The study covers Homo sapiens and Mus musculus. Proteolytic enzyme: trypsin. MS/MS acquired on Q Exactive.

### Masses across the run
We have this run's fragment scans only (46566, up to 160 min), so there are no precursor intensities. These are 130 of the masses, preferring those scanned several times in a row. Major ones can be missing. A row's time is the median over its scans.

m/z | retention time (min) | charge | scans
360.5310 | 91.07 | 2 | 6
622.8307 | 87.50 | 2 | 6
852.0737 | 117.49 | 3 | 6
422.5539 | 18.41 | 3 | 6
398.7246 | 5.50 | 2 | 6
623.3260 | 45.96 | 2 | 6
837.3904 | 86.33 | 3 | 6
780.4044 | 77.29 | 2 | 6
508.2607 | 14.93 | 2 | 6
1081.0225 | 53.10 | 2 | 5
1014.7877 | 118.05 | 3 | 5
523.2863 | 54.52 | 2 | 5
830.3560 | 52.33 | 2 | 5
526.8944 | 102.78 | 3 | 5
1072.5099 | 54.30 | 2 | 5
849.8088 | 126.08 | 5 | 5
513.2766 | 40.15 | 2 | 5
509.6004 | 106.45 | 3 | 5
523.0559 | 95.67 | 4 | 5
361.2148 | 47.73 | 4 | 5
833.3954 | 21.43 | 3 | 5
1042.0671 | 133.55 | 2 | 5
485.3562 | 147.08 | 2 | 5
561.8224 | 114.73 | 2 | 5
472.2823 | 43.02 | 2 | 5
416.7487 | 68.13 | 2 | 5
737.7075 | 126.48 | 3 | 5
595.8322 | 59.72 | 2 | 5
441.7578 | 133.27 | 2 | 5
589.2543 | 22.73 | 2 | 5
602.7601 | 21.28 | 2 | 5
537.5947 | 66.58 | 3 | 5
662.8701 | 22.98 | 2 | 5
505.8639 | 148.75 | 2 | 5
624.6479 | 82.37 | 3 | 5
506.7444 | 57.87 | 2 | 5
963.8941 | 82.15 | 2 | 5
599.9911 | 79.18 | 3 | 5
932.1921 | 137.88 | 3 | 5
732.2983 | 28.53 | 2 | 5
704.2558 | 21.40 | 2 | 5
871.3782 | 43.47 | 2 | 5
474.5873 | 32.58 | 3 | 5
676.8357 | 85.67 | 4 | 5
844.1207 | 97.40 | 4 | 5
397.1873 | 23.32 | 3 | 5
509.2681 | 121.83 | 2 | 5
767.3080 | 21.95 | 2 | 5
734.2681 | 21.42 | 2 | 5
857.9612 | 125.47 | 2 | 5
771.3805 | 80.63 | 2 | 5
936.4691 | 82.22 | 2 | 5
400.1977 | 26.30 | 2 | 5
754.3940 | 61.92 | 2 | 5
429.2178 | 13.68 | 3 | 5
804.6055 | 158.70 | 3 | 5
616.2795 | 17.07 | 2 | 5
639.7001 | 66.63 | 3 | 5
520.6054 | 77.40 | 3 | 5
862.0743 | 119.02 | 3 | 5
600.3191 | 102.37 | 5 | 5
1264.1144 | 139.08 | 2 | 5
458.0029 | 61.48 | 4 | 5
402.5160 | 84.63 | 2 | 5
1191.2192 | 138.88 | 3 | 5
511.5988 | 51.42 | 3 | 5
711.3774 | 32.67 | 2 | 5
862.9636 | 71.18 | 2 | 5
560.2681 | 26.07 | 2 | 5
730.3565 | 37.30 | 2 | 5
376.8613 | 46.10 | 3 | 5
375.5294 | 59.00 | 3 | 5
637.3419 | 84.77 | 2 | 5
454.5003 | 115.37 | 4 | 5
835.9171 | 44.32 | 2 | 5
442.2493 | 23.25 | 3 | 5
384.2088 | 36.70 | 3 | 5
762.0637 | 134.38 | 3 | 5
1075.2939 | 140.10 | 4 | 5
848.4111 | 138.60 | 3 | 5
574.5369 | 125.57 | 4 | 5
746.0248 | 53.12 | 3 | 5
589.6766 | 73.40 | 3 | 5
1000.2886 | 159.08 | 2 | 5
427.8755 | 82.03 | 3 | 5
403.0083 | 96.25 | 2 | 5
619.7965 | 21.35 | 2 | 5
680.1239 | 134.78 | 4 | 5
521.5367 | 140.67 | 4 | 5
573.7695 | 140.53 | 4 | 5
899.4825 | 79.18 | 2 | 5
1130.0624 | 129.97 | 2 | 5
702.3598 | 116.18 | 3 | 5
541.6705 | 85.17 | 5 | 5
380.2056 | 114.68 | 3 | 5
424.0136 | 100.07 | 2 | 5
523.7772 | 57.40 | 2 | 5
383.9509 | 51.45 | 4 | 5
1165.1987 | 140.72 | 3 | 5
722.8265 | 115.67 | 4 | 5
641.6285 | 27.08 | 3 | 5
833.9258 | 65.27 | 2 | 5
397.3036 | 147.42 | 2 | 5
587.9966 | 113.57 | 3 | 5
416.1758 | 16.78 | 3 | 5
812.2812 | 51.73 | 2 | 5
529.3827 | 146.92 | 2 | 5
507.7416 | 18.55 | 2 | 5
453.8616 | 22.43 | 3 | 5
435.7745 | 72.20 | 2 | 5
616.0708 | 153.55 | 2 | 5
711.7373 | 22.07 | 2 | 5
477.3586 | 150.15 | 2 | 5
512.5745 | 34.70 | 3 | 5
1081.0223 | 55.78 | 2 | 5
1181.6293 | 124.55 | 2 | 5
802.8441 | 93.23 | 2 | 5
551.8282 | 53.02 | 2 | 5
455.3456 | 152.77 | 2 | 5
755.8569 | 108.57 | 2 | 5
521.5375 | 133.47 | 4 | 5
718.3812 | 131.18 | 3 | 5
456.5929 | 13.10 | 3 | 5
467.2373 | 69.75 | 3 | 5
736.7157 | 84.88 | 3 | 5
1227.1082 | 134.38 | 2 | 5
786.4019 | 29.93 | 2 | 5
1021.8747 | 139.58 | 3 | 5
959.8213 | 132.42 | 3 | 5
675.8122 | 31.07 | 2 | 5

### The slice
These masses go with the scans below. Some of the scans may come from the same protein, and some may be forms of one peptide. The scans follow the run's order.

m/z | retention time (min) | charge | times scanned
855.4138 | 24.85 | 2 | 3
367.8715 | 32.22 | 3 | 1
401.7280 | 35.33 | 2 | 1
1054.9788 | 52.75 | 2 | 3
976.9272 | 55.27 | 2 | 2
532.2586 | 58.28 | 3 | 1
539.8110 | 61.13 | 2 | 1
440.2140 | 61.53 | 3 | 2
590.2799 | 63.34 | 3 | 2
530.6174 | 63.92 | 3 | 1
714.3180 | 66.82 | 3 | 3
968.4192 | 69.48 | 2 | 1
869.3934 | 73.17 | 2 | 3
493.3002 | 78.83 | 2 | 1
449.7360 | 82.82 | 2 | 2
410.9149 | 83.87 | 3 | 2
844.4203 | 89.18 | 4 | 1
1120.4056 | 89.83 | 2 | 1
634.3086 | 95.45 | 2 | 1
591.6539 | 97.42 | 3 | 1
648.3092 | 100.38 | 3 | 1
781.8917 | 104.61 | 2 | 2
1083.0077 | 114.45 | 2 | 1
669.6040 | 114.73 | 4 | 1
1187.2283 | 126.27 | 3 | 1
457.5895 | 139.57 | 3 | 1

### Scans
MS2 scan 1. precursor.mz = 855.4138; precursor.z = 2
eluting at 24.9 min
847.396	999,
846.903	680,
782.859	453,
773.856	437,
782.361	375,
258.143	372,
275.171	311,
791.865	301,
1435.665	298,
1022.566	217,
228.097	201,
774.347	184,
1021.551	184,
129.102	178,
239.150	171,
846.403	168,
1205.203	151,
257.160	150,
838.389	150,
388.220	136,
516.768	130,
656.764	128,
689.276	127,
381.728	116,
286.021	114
Marked peaks:
275.17 → y2 +QK
846.40 → y6
257.16 → b2 +KQ
1435.67 → b11
782.36 → b12++ +Q
129.10 → y1-H2O
258.14 → y2-NH3
782.86 → y12-NH3++
239.15 → b2-H2O
847.40 → b7-NH3
773.86 → b12-NH3++
846.90 → prec-NH3++
Top hit: KQYLSEN(+0.98)EQWQQK (speculative, 25%); alternatively GTSAEQDNRFSNKQK (speculative, 25%); alternatively none of these (tentative, 50%)
Protein: Centromere protein F (CENPF, P49454, Homo sapiens), if the peptide is right

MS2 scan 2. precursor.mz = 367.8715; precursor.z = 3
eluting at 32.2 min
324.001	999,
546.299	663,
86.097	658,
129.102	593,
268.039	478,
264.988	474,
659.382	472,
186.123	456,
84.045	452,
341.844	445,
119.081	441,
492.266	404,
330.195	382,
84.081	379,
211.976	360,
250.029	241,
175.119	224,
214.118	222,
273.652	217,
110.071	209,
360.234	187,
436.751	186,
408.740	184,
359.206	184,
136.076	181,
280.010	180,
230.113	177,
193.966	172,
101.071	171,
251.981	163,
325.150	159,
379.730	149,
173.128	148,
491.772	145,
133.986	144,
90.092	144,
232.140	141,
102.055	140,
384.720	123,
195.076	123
Marked peaks:
175.12 → y1 +R
232.14 → y2 +G
360.23 → y3 +K
546.30 → y5 +GE
273.65 → y5++
659.38 → y6 +L
330.20 → y6++
379.73 → y7++ +V
436.75 → y8++ +N
230.11 → b2 +TQ
491.77 → y9-H2O++
492.27 → y9-NH3++
84.05 → imm E-H2O
84.08 → imm K-NH3
86.10 → imm L/I
101.07 → imm Q
102.06 → imm E
Top hit: TQNVLGEKGR (firm, 99%)
Protein: Small ribosomal subunit protein uS3 (RPS3, P23396, Homo sapiens)

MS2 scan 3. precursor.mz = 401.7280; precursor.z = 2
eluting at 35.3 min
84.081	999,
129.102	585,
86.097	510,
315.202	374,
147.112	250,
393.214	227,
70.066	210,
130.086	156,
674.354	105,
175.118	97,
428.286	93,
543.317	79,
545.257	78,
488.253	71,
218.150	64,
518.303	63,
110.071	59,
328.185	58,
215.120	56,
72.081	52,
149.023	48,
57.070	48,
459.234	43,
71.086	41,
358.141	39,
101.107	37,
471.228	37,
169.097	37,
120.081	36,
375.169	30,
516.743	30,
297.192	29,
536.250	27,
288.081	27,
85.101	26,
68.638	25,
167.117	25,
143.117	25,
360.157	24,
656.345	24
Marked peaks:
147.11 → y1 +K
218.15 → y2 +A
315.20 → y3 +P
428.29 → y4 +I
543.32 → y5 +D
674.35 → y6 +M
375.17 → b3 +KMD
488.25 → b4 +I
656.35 → b6 +PA
129.10 → y1-H2O
130.09 → y1-NH3
297.19 → y3-H2O
358.14 → b3-NH3
471.23 → b4-NH3
101.11 → a1
393.21 → prec-NH3++
169.10 → int(PA)
360.16 → int(MDI)
70.07 → imm P
84.08 → imm K-NH3
86.10 → imm L/I
Top hit: KMDIPAK (firm, 99%)
Protein: RNA-binding protein RO60 (RO60, P10155, Homo sapiens)

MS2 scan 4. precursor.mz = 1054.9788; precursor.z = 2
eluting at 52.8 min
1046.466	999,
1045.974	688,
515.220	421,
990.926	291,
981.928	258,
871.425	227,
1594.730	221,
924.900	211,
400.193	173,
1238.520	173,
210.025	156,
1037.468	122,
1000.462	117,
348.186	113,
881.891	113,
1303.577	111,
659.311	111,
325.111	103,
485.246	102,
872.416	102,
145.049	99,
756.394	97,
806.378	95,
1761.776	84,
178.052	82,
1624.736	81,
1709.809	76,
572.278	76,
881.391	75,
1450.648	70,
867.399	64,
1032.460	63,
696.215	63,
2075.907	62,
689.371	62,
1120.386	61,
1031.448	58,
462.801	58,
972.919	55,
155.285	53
Marked peaks:
348.19 → y3 +SNK
485.25 → y4 +H
572.28 → y5 +S
659.31 → y6 +S
806.38 → y7 +F
1238.52 → y11
1594.73 → y14 +IKD
400.19 → b3 +RQD
515.22 → b4 +D
756.39 → b6 +IK
871.43 → b7 +D
1000.46 → b8 +E
1303.58 → b11 +SSE
1450.65 → b12 +F
1761.78 → b15 +SSH
881.39 → b15++
924.90 → b16++ +S
981.93 → b17++ +N
972.92 → b17-H2O++
1045.97 → prec-H2O++
1046.47 → prec-NH3++
881.89 → b15++ iso1
Top hit: RQDDIKDESSEFSSHSNK (firm, 99%)
Protein: PAX3- and PAX7-binding protein 1 (PAXBP1, Q9Y5B6, Homo sapiens)

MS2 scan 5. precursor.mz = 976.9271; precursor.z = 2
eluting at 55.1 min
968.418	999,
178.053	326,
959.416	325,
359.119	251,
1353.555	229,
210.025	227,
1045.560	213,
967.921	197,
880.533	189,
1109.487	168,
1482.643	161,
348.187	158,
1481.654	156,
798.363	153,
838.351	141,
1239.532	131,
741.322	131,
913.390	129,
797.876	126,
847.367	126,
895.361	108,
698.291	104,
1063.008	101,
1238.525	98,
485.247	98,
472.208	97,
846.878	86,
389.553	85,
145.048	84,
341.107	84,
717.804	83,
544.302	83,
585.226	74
Relative to scan 4, the neutral mass is about 156.10 Da lighter. Shared peaks include that scan's y3, y4 and y11. Shifted by that mass: scan 4's b4 to 359.12 (b3 here).
Marked peaks:
348.19 → y3 +SNK
485.25 → y4 +H
1109.49 → y10
1238.53 → y11 +E
1353.56 → y12 +D
1481.65 → y13 +K
741.32 → y13++
797.88 → y14++ +I
359.12 → b3 +QDD
472.21 → b4 +I
846.88 → y15-NH3++
341.11 → b3-H2O
698.29 → b6-NH3
913.39 → b8-H2O
838.35 → b15-NH3++
895.36 → b16-NH3++
967.92 → prec-H2O++
968.42 → prec-NH3++
1239.53 → y11 iso1
Top hit: QDDIKDESSEFSSHSNK (good, 90%)
Protein: PAX3- and PAX7-binding protein 1 (PAXBP1, Q9Y5B6, Homo sapiens)

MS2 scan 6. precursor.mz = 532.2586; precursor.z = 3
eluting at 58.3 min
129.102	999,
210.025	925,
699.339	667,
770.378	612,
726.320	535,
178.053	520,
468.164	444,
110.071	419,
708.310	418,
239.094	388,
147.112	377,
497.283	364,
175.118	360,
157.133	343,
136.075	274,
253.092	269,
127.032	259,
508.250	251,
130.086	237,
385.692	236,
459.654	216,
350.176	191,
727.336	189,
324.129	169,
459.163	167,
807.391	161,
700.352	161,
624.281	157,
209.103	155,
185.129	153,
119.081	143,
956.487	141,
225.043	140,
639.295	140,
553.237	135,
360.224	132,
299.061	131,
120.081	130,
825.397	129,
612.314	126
Marked peaks:
147.11 → y1 +K
360.22 → y3 +NV
497.28 → y4 +H
612.31 → y5 +D
699.34 → y6 +S
350.18 → y6++
770.38 → y7 +A
385.69 → y7++
956.49 → y9 +SV
185.13 → b2 +AL
508.25 → b5 +DHA
639.30 → b6 +M
726.32 → b7 +S
825.40 → b8 +V
129.10 → y1-H2O
130.09 → y1-NH3
708.31 → b7-H2O
807.39 → b8-H2O
157.13 → a2
209.10 → int(HA)
253.09 → int(DH)
324.13 → int(DHA)
110.07 → imm H
Top hit: ALDHAMSVASDHNVK (firm, 99%)
Protein: PAX3- and PAX7-binding protein 1 (PAXBP1, Q9Y5B6, Homo sapiens)

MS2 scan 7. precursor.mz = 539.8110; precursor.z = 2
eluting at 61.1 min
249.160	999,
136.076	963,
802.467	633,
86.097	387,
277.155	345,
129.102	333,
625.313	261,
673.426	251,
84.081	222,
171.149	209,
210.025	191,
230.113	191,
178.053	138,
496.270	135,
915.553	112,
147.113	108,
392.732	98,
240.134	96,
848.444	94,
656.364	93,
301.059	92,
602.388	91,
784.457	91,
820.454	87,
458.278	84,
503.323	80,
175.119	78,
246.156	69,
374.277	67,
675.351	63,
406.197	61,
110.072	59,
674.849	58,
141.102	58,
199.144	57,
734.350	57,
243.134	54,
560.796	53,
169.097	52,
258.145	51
Marked peaks:
147.11 → y1 +K
374.28 → y3 +KV
503.32 → y4 +E
602.39 → y5 +V
673.43 → y6 +A
802.47 → y7 +E
915.55 → y8 +L
458.28 → y8++
277.16 → b2 +YL
406.20 → b3 +E
129.10 → y1-H2O
784.46 → y7-H2O
392.73 → y7-H2O++
249.16 → a2
240.13 → int(EK-H2O)
243.13 → int(LE)
258.15 → int(EK)
84.08 → imm K-NH3
86.10 → imm L/I
136.08 → imm Y
Top hit: YLEAVEKVK (firm, 99%)
Protein: RNA-binding protein RO60 (RO60, P10155, Homo sapiens)

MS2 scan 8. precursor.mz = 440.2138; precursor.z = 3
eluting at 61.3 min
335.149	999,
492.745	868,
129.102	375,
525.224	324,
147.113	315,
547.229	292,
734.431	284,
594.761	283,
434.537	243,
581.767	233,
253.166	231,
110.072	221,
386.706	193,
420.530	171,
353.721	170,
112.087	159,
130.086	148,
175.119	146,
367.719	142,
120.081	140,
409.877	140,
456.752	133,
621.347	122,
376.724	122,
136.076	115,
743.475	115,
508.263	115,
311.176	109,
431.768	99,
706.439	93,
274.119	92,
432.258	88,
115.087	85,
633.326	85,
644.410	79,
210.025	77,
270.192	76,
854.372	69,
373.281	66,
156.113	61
Marked peaks:
175.12 → y1 +R
335.15 → y2 +C(+57.02)
547.23 → y4 +PD
274.12 → y4++
525.22 → y7++ +WC(+57.02)R
270.19 → b2 +IR
386.71 → b5++ +WC(+57.02)R
492.75 → b7++ +PD
594.76 → y8-NH3++
253.17 → b2-NH3
434.54 → prec-NH3+++
112.09 → imm R-NH3
Top hit: IRWC(+57.02)RPDC(+57.02)R (firm, 99%)
Protein: Keratin-associated protein 1-1 (KRTAP1-1, Q07627, Homo sapiens) (or a close relative), a common contaminant
Likely interfering peptide: HVRDLLK (2+, m/z 440.77): y1 147.11, y3 373.28, b4 508.26, b5 621.35, y5 644.41, b6 734.43, y6 743.48

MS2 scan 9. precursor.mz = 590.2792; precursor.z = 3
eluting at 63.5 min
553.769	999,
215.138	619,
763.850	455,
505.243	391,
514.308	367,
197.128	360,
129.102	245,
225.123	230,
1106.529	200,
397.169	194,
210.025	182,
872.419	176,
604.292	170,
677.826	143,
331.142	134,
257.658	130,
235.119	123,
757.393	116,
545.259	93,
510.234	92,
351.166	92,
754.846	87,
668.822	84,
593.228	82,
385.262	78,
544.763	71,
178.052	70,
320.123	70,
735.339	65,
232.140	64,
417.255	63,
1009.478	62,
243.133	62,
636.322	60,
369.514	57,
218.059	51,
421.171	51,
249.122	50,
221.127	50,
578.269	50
Marked peaks:
232.14 → y2 +GR
417.26 → y4 +GK
514.31 → y5 +P
257.66 → y5++
757.39 → y7 +NE
872.42 → y8 +D
1009.48 → y9 +H
505.24 → y9++
1106.53 → y10 +P
553.77 → y10++
604.29 → y11++ +T
677.83 → y12++ +F
735.34 → y13++ +D
763.85 → y14++ +G
243.13 → b2 +EL
544.76 → y10-H2O++
545.26 → y10-NH3++
668.82 → y12-H2O++
754.85 → y14-H2O++
225.12 → b2-H2O
397.17 → b4-H2O
215.14 → a2
221.13 → int(FT-CO)
235.12 → int(PH)
249.12 → int(FT)
320.12 → int(GDF)
421.17 → int(GDFT)
593.23 → int(PHDNE)
Top hit: ELGDFTPHDNEPGKGR (firm, 99%)
Protein: PAX3- and PAX7-binding protein 1 (PAXBP1, Q9Y5B6, Homo sapiens)

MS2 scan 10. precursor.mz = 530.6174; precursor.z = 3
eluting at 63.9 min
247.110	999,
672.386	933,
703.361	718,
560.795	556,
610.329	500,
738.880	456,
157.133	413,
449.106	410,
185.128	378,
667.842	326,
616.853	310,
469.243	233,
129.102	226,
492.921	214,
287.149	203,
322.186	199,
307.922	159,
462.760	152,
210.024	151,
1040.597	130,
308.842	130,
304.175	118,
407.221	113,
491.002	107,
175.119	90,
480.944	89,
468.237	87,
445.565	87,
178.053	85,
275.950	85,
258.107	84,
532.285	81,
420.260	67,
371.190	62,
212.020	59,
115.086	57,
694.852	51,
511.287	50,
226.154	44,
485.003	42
Marked peaks:
175.12 → y1 +R
322.19 → y2 +F
468.24 → y8++
532.29 → y9++ +K
560.80 → y10++ +G
610.33 → y11++ +V
667.84 → y12++ +D
445.57 → y12+++
703.36 → y13++ +A
469.24 → y13+++
738.88 → y14++ +A
492.92 → y14+++
185.13 → b2 +LA
371.19 → b4 +AD
304.18 → y2-H2O
694.85 → y13-NH3++
157.13 → a2
258.11 → int(AAD)
Top hit: LAADVGKAGAEREFR (firm, 99%)
Protein: ADP/ATP translocase 2 (SLC25A5, P05141, Homo sapiens)

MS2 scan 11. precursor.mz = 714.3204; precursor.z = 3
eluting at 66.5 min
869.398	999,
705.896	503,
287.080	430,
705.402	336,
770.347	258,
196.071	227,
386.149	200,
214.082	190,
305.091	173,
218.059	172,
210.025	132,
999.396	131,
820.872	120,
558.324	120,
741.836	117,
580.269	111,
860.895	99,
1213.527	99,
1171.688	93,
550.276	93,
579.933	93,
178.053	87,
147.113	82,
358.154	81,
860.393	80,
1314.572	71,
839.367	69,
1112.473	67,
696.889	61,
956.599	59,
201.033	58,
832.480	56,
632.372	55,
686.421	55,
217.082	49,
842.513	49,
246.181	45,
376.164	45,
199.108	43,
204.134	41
Marked peaks:
550.28 → y4
839.37 → y7 +SSD
999.40 → y8 +C(+57.02)
1112.47 → y9 +I
1213.53 → y10 +T
1314.57 → y11 +T
741.84 → y13++ +PA
770.35 → y14++ +G
820.87 → y15++ +T
869.40 → y16++ +P
218.06 → b2 +GC(+57.02)
305.09 → b3 +S
860.39 → b17++
287.08 → b3-H2O
386.15 → b4-H2O
199.11 → int(PT)
358.15 → int(KSC(+57.02)-H2O)
376.16 → int(KSC(+57.02))
860.90 → b17++ iso1
Top hit: GC(+57.02)SVPTGPATTIC(+57.02)SSDKSC(+57.02)R (firm, 99%)
Protein: Keratin-associated protein 3-3 (KRTAP3-3, Q9BYR6, Homo sapiens) (or a close relative), a common contaminant

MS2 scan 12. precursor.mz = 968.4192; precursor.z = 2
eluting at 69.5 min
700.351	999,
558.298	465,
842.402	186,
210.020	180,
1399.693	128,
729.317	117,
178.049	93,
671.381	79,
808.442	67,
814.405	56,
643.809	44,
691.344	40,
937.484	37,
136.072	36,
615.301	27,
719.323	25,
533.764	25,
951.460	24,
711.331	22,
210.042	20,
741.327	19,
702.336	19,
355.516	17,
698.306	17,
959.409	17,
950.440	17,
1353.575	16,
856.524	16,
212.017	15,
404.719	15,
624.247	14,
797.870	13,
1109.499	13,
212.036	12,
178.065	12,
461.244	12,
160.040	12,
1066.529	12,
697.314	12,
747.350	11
Relative to scan 5, the neutral mass is about 17.02 Da lighter. Recurring here: scan 5's y10, y12, y13++ and y14++.
Marked peaks:
1109.50 → y10
1353.58 → y12 +DE
741.33 → y13++ +K
797.87 → y14++ +I
698.31 → b6
210.04 → b2-NH3
959.41 → prec-H2O++
Top hit: (-17.03)-QDDIKDESSEFSSHSNK (good, 90%)
Protein: PAX3- and PAX7-binding protein 1 (PAXBP1, Q9Y5B6, Homo sapiens)

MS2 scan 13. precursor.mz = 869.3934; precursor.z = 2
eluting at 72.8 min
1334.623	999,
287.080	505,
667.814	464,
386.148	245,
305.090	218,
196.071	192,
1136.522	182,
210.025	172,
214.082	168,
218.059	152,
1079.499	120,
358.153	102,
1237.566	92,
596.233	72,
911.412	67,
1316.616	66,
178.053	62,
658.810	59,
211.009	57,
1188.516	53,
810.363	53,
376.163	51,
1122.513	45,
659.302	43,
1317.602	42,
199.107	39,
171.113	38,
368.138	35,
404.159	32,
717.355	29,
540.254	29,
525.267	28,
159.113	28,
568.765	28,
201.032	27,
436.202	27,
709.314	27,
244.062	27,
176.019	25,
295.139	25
Relative to scan 11, the neutral mass is about 403.17 Da lighter. Shared peaks include scan 11's b2 and b3. Shifted by that mass: that scan's y7 to 436.20 (y4 here), y8 to 596.23 (y5 here), y9 to 709.31 (y6 here), y10 to 810.36 (y7 here), y11 to 911.41 (y8 here).
Marked peaks:
436.20 → y4
596.23 → y5 +C(+57.02)
709.31 → y6 +I
810.36 → y7 +T
911.41 → y8 +T
1079.50 → y10 +PA
540.25 → y10++
1136.52 → y11 +G
568.77 → y11++
1237.57 → y12 +T
1334.62 → y13 +P
667.81 → y13++
717.36 → y14++ +V
218.06 → b2 +GC(+57.02)
305.09 → b3 +S
404.16 → b4 +V
1316.62 → y13-H2O
1317.60 → y13-NH3
658.81 → y13-H2O++
659.30 → y13-NH3++
287.08 → b3-H2O
386.15 → b4-H2O
376.16 → a4
171.11 → int(PT-CO)
199.11 → int(PT)
525.27 → int(PTGPAT)
Top hit: GC(+57.02)SVPTGPATTIC(+57.02)SSDK (firm, 99%)
Protein: Keratin-associated protein 3-3 (KRTAP3-3, Q9BYR6, Homo sapiens) (or a close relative), a common contaminant

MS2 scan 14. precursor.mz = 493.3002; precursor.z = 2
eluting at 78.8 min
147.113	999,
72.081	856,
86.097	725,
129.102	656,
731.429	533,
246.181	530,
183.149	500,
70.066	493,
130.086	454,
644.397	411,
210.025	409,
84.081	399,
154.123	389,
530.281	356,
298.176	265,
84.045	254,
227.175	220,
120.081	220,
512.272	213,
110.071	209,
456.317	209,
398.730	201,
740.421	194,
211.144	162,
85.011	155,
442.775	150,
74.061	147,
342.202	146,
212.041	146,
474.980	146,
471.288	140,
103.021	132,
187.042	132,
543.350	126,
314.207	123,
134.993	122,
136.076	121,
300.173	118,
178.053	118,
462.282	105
Marked peaks:
147.11 → y1 +K
246.18 → y2 +V
442.78 → y8++
298.18 → b3 +TPV
740.42 → b7
129.10 → y1-H2O
130.09 → y1-NH3
74.06 → a1
314.21 → int(VTI)
342.20 → int(IDL)
70.07 → imm P
72.08 → imm V
84.08 → imm K-NH3
86.10 → imm L/I
Top hit: TPVTIDLVK (good, 95%)
Protein: PAX3- and PAX7-binding protein 1 (PAXBP1, Q9Y5B6, Homo sapiens)

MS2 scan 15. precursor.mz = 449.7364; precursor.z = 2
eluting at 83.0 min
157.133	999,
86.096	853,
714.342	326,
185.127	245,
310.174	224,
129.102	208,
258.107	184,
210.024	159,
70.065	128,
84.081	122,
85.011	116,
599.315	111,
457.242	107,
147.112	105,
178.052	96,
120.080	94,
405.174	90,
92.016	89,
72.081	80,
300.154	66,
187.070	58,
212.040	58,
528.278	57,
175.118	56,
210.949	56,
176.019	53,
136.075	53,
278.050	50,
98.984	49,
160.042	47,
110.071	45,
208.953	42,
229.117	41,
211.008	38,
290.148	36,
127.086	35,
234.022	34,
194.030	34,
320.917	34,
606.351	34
Marked peaks:
147.11 → y1 +K
310.17 → y2 +Y
457.24 → y3 +F
528.28 → y4 +A
599.32 → y5 +A
714.34 → y6 +D
185.13 → b2 +AL
300.15 → b3 +D
129.10 → y1-H2O
157.13 → a2
187.07 → int(DA)
229.12 → int(LD)
258.11 → int(DAA)
290.15 → int(AAF)
405.17 → int(DAAF)
84.08 → imm K-NH3
86.10 → imm L/I
120.08 → imm F
136.08 → imm Y
Top hit: ALDAAFYK (firm, 99%)
Protein: RNA-binding protein RO60 (RO60, P10155, Homo sapiens)

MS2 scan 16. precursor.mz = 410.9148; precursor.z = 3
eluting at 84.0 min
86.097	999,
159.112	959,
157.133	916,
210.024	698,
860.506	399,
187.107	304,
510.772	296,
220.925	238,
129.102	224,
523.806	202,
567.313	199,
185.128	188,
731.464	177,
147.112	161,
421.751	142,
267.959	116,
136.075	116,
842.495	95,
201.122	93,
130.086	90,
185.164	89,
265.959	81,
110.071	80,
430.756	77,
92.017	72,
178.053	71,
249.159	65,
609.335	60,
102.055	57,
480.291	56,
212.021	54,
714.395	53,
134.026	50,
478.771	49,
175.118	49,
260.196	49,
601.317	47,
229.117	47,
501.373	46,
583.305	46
Marked peaks:
147.11 → y1 +K
260.20 → y2 +L
501.37 → y4 +KL
731.46 → y6 +TE
860.51 → y7 +E
430.76 → y7++
480.29 → y8++ +V
523.81 → y9++ +S
185.13 → b2 +AL
601.32 → b6
129.10 → y1-H2O
130.09 → y1-NH3
842.50 → y7-H2O
421.75 → y7-H2O++
583.31 → b6-H2O
157.13 → a2
159.11 → int(SV-CO)
187.11 → int(SV)
201.12 → int(LS)
229.12 → int(VE)
86.10 → imm L/I
102.06 → imm E
Top hit: ALSVETEKLLK (firm, 99%)
Protein: RNA-binding protein RO60 (RO60, P10155, Homo sapiens)

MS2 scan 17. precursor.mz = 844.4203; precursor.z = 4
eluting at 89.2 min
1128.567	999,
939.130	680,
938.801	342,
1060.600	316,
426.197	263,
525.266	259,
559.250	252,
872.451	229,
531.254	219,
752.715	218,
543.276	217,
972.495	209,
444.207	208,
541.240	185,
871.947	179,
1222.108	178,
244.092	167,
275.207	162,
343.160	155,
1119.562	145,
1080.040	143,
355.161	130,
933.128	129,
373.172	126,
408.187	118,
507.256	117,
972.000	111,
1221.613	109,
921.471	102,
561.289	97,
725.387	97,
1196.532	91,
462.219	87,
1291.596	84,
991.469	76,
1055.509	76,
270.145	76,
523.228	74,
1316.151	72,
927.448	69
Marked peaks: no ion series assigned
Top hit: unidentified

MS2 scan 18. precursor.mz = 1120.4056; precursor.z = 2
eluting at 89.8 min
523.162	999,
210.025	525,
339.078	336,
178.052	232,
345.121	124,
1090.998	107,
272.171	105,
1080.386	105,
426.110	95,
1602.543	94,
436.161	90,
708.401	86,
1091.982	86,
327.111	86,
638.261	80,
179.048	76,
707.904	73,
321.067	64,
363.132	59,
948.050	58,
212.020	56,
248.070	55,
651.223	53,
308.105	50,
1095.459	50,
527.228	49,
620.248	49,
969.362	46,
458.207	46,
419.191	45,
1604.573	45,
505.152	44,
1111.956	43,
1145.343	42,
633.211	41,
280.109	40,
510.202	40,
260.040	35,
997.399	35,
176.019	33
Marked peaks:
179.05 → y1 +C(+57.02)
339.08 → y2 +C(+57.02)
426.11 → y3 +S
523.16 → y4 +P
651.22 → y5 +Q
1145.34 → y9
1602.54 → y13
363.13 → b3 +TTC(+57.02)
510.20 → b4 +F
638.26 → b5 +Q
1095.46 → b9
321.07 → y2-H2O
505.15 → y4-H2O
633.21 → y5-H2O
345.12 → b3-H2O
620.25 → b5-H2O
248.07 → int(SC(+57.02))
280.11 → int(C(+57.02)F-CO)
308.11 → int(C(+57.02)F)
436.16 → int(C(+57.02)FQ)
458.21 → int(PTC(+57.02)V)
Top hit: TTC(+57.02)FQPTC(+57.02)VSSC(+57.02)C(+57.02)QPSC(+57.02)C(+57.02) (firm, 99%)
Protein: Keratin-associated protein 9-8 (KRTAP9-8, Q9BYQ0, Homo sapiens) (or a close relative), a common contaminant

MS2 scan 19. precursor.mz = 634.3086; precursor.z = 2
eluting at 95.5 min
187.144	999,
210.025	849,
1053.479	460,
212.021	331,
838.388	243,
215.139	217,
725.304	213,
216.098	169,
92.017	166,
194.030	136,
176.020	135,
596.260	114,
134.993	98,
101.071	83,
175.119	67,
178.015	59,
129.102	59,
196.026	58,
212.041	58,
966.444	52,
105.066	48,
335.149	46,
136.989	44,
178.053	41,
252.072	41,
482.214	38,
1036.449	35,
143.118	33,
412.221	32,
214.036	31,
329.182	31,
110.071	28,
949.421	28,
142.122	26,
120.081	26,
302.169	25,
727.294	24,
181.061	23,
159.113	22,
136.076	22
Marked peaks:
175.12 → y1 +R
335.15 → y2 +C(+57.02)
482.21 → y3 +F
596.26 → y4 +N
725.30 → y5 +E
838.39 → y6 +L
966.44 → y7 +Q
1053.48 → y8 +S
215.14 → b2 +TI
302.17 → b3 +S
949.42 → y7-NH3
1036.45 → y8-NH3
412.22 → b4-H2O
187.14 → a2
216.10 → int(SQ)
329.18 → int(ISQ)
101.07 → imm Q
120.08 → imm F
Top hit: TISQLENFC(+57.02)R (firm, 99%)
Protein: PAX3- and PAX7-binding protein 1 (PAXBP1, Q9Y5B6, Homo sapiens)

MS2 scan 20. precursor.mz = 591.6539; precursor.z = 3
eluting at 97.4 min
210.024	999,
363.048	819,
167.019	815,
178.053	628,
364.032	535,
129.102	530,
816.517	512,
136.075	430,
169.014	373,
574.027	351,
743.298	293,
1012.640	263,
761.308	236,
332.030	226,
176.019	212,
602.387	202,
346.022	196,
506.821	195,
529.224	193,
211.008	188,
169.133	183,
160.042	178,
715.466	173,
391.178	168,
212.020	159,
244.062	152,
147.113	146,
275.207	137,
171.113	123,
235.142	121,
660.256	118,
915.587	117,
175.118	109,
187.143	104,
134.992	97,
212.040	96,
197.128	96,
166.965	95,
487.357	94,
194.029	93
Marked peaks:
147.11 → y1 +K
275.21 → y2 +K
487.36 → y4 +LV
602.39 → y5 +D
715.47 → y6 +I
816.52 → y7 +T
915.59 → y8 +V
1012.64 → y9 +P
506.82 → y9++
529.22 → b5
660.26 → b6 +M
761.31 → b7 +T
129.10 → y1-H2O
743.30 → b7-H2O
171.11 → a2
Top hit: TPSNEMTPVTIDLVKK (firm, 99%)
Protein: PAX3- and PAX7-binding protein 1 (PAXBP1, Q9Y5B6, Homo sapiens)

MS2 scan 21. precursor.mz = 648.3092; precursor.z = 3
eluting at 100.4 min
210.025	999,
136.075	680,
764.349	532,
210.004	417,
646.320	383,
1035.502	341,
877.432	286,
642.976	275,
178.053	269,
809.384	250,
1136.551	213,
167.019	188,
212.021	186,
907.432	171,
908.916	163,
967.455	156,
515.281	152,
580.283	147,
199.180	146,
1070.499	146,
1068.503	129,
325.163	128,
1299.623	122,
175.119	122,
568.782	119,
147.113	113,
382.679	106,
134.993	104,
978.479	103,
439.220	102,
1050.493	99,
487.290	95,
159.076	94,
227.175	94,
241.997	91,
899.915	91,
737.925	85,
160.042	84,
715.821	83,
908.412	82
Marked peaks: no ion series assigned
Top hit: unknown

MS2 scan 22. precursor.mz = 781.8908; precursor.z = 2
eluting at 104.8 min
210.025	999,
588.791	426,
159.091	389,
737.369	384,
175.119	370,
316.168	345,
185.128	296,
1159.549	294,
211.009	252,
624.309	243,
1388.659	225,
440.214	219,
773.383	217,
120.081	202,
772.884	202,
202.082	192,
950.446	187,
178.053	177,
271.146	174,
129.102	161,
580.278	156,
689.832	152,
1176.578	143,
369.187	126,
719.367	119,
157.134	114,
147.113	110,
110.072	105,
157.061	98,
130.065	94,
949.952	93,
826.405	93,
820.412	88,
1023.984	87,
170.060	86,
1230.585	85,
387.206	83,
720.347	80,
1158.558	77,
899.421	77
Marked peaks:
175.12 → y1 +R
737.37 → y6
1176.58 → y10
588.79 → y10++
624.31 → y11++ +A
689.83 → y12++ +M
185.13 → b2 +AL
316.17 → b3 +M
387.21 → b4 +A
826.41 → b8
1388.66 → b13
720.35 → y6-NH3
1158.56 → y10-H2O
1159.55 → y10-NH3
580.28 → y10-NH3++
1230.59 → y11-NH3
157.13 → a2
772.88 → prec-H2O++
773.38 → prec-NH3++
440.21 → int(PNLD)
120.08 → imm F
Top hit: ALMAPNLDSFGRDR (good, 90%)
Protein: PAX3- and PAX7-binding protein 1 (PAXBP1, Q9Y5B6, Homo sapiens)

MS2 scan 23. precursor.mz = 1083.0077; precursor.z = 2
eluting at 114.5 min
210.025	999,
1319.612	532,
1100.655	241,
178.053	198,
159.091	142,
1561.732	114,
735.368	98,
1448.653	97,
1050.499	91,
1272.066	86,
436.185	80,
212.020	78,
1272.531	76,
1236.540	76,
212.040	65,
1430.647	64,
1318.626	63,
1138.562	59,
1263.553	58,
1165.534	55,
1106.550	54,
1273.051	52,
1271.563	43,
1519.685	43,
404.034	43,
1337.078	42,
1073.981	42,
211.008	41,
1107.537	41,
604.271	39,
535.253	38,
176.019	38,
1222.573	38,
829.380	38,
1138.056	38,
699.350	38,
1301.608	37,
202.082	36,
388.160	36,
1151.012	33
Marked peaks:
436.19 → y3 +C(+57.02)EK
535.25 → y4 +V
735.37 → y6 +SL
1050.50 → y9 +SEV
1165.53 → y10 +N(+0.98)
1222.57 → y11 +G
1319.61 → y12 +P
1448.65 → y13 +E
1561.73 → y14 +L
604.27 → b6
1430.65 → b14
1301.61 → y12-H2O
699.35 → b7-H2O
829.38 → b8-NH3
Top hit: MTANSVLEPGN(+0.98)SEVSLVC(+57.02)EK (good, 90%)
Protein: RNA-binding protein RO60 (RO60, P10155, Homo sapiens)

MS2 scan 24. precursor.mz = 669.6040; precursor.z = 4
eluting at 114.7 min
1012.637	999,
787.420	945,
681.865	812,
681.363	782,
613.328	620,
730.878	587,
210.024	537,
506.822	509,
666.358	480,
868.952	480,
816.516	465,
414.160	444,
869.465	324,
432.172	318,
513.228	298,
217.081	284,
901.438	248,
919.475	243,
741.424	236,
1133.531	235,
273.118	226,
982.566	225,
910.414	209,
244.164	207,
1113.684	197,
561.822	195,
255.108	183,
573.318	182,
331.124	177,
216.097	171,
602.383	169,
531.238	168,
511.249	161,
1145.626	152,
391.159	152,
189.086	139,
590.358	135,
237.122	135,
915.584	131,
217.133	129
Against scan 20, this peptide measures about 902.45 Da heavier. Shared peaks include that scan's y5, y7, y8, y9 and y9++.
Marked peaks:
602.38 → y5
816.52 → y7 +TI
915.58 → y8 +V
1012.64 → y9 +P
506.82 → y9++
1113.68 → y10 +T
217.08 → b2 +TD
331.12 → b3 +N
432.17 → b4 +T
531.24 → b5 +V
414.16 → b4-H2O
513.23 → b5-H2O
189.09 → a2
Top hit: TDNTVPFKTPSNEMTPVTIDLVKK (good, 90%)
Protein: PAX3- and PAX7-binding protein 1 (PAXBP1, Q9Y5B6, Homo sapiens)

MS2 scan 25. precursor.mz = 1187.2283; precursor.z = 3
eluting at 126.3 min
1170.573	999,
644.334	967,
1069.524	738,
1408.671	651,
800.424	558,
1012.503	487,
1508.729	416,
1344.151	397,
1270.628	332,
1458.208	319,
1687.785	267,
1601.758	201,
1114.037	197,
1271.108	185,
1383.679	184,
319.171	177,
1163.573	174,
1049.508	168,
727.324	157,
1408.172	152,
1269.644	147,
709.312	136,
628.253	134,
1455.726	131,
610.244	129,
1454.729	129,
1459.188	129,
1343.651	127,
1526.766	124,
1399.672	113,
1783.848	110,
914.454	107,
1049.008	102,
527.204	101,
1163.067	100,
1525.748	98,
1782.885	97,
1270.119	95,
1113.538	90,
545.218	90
Marked peaks:
319.17 → y3 +GSR
644.33 → y6 +PVE
800.42 → y8 +GV
1012.50 → y10 +PD
1069.52 → y11 +G
1170.57 → y12 +T
1269.64 → y13 +V
1383.68 → y14 +N
1454.73 → y15 +A
1525.75 → y16 +A
1049.01 → y22++
1113.54 → y23++ +E
1163.07 → y24++ +V
1270.12 → y26++ +DV
1343.65 → y27++ +F
1408.17 → y28++ +E
545.22 → b6
1508.73 → y16-NH3
1399.67 → y28-NH3++
527.20 → b6-H2O
628.25 → b7-H2O
727.32 → b8-H2O
1049.51 → y22++ iso1
1114.04 → y23++ iso1
1163.57 → y24++ iso1
1344.15 → y27++ iso1
1455.73 → y15 iso1
Top hit: SVGDGETVEFDVVEGEKGAEAANVTGPDGVPVEGSR (firm, 99%)
Protein: Y-box-binding protein 3 (YBX3, P16989, Homo sapiens)

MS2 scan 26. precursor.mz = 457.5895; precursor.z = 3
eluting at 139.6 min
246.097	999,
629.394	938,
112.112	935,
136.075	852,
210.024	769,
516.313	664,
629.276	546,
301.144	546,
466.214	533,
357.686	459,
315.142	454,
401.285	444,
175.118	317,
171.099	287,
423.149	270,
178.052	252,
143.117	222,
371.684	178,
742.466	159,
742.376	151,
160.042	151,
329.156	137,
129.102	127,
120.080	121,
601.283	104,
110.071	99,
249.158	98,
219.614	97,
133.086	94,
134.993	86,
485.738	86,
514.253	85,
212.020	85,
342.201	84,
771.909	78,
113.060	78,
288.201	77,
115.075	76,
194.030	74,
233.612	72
Marked peaks:
516.31 → y5
629.39 → y6 +I
629.28 → b5
742.38 → b6 +L
129.10 → y1-H2O
601.28 → a5
Top hit: EEIEQLIVVGNK (good, 90%)
Protein: piRNA biogenesis protein EXD1 (Exd1, B2RWQ8, Mus musculus)

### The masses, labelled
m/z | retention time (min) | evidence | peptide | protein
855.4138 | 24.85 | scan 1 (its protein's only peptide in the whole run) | KQYLSEN(+0.98)EQWQQK (only a guess) | CENPF, if the peptide is right (rests on one peptide)
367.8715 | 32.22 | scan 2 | TQNVLGEKGR | RPS3
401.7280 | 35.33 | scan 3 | KMDIPAK | RO60
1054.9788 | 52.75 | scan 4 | RQDDIKDESSEFSSHSNK | PAXBP1
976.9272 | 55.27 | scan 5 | QDDIKDESSEFSSHSNK | PAXBP1
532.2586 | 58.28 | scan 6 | ALDHAMSVASDHNVK | PAXBP1
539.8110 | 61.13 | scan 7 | YLEAVEKVK | RO60
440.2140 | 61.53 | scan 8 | IRWC(+57.02)RPDC(+57.02)R | KRTAP1-1 of Homo sapiens (or a close relative), a contaminant
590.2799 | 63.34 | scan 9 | ELGDFTPHDNEPGKGR | PAXBP1
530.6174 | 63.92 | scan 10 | LAADVGKAGAEREFR | SLC25A5
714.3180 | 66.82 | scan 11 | GC(+57.02)SVPTGPATTIC(+57.02)SSDKSC(+57.02)R | KRTAP3-3 of Homo sapiens (or a close relative), a contaminant
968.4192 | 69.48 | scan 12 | (-17.03)-QDDIKDESSEFSSHSNK | PAXBP1
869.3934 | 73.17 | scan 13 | GC(+57.02)SVPTGPATTIC(+57.02)SSDK | KRTAP3-3 of Homo sapiens (or a close relative), a contaminant
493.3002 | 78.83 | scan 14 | TPVTIDLVK | PAXBP1
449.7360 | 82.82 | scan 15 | ALDAAFYK | RO60
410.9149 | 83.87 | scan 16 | ALSVETEKLLK | RO60
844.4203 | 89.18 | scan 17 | unknown | -
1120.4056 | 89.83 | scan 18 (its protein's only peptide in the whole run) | TTC(+57.02)FQPTC(+57.02)VSSC(+57.02)C(+57.02)QPSC(+57.02)C(+57.02) | KRTAP9-8 of Homo sapiens (or a close relative), a contaminant (rests on one peptide)
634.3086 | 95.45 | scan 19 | TISQLENFC(+57.02)R | PAXBP1
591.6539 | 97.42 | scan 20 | TPSNEMTPVTIDLVKK | PAXBP1
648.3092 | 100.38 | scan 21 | unknown | -
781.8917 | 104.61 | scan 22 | ALMAPNLDSFGRDR | PAXBP1
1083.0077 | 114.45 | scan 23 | MTANSVLEPGN(+0.98)SEVSLVC(+57.02)EK | RO60
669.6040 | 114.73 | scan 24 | TDNTVPFKTPSNEMTPVTIDLVKK | PAXBP1
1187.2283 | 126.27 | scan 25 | SVGDGETVEFDVVEGEKGAEAANVTGPDGVPVEGSR | YBX3
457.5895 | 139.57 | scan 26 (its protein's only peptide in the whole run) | EEIEQLIVVGNK | Exd1 (rests on one peptide)

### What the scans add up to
- Scans 3, 7, 15, 16 and 23: 5 peptides of RNA-binding protein RO60 (RO60, P10155, Homo sapiens). These scans cover residues 217-236, 288-307, 352-359 and 489-495 of its 538 residues.
- Scans 4, 5, 6, 9, 12, 14, 19, 20, 22 and 24: 9 peptides of PAX3- and PAX7-binding protein 1 (PAXBP1, Q9Y5B6, Homo sapiens). These scans cover residues 237-252, 370-393, 487-518, 845-854 and 894-908 of its 917 residues.
- Scans 11 and 13: 2 peptides of Keratin-associated protein 3-3 (KRTAP3-3, Q9BYR6, Homo sapiens), a common contaminant. These scans cover residues 8-27 of its 98 residues.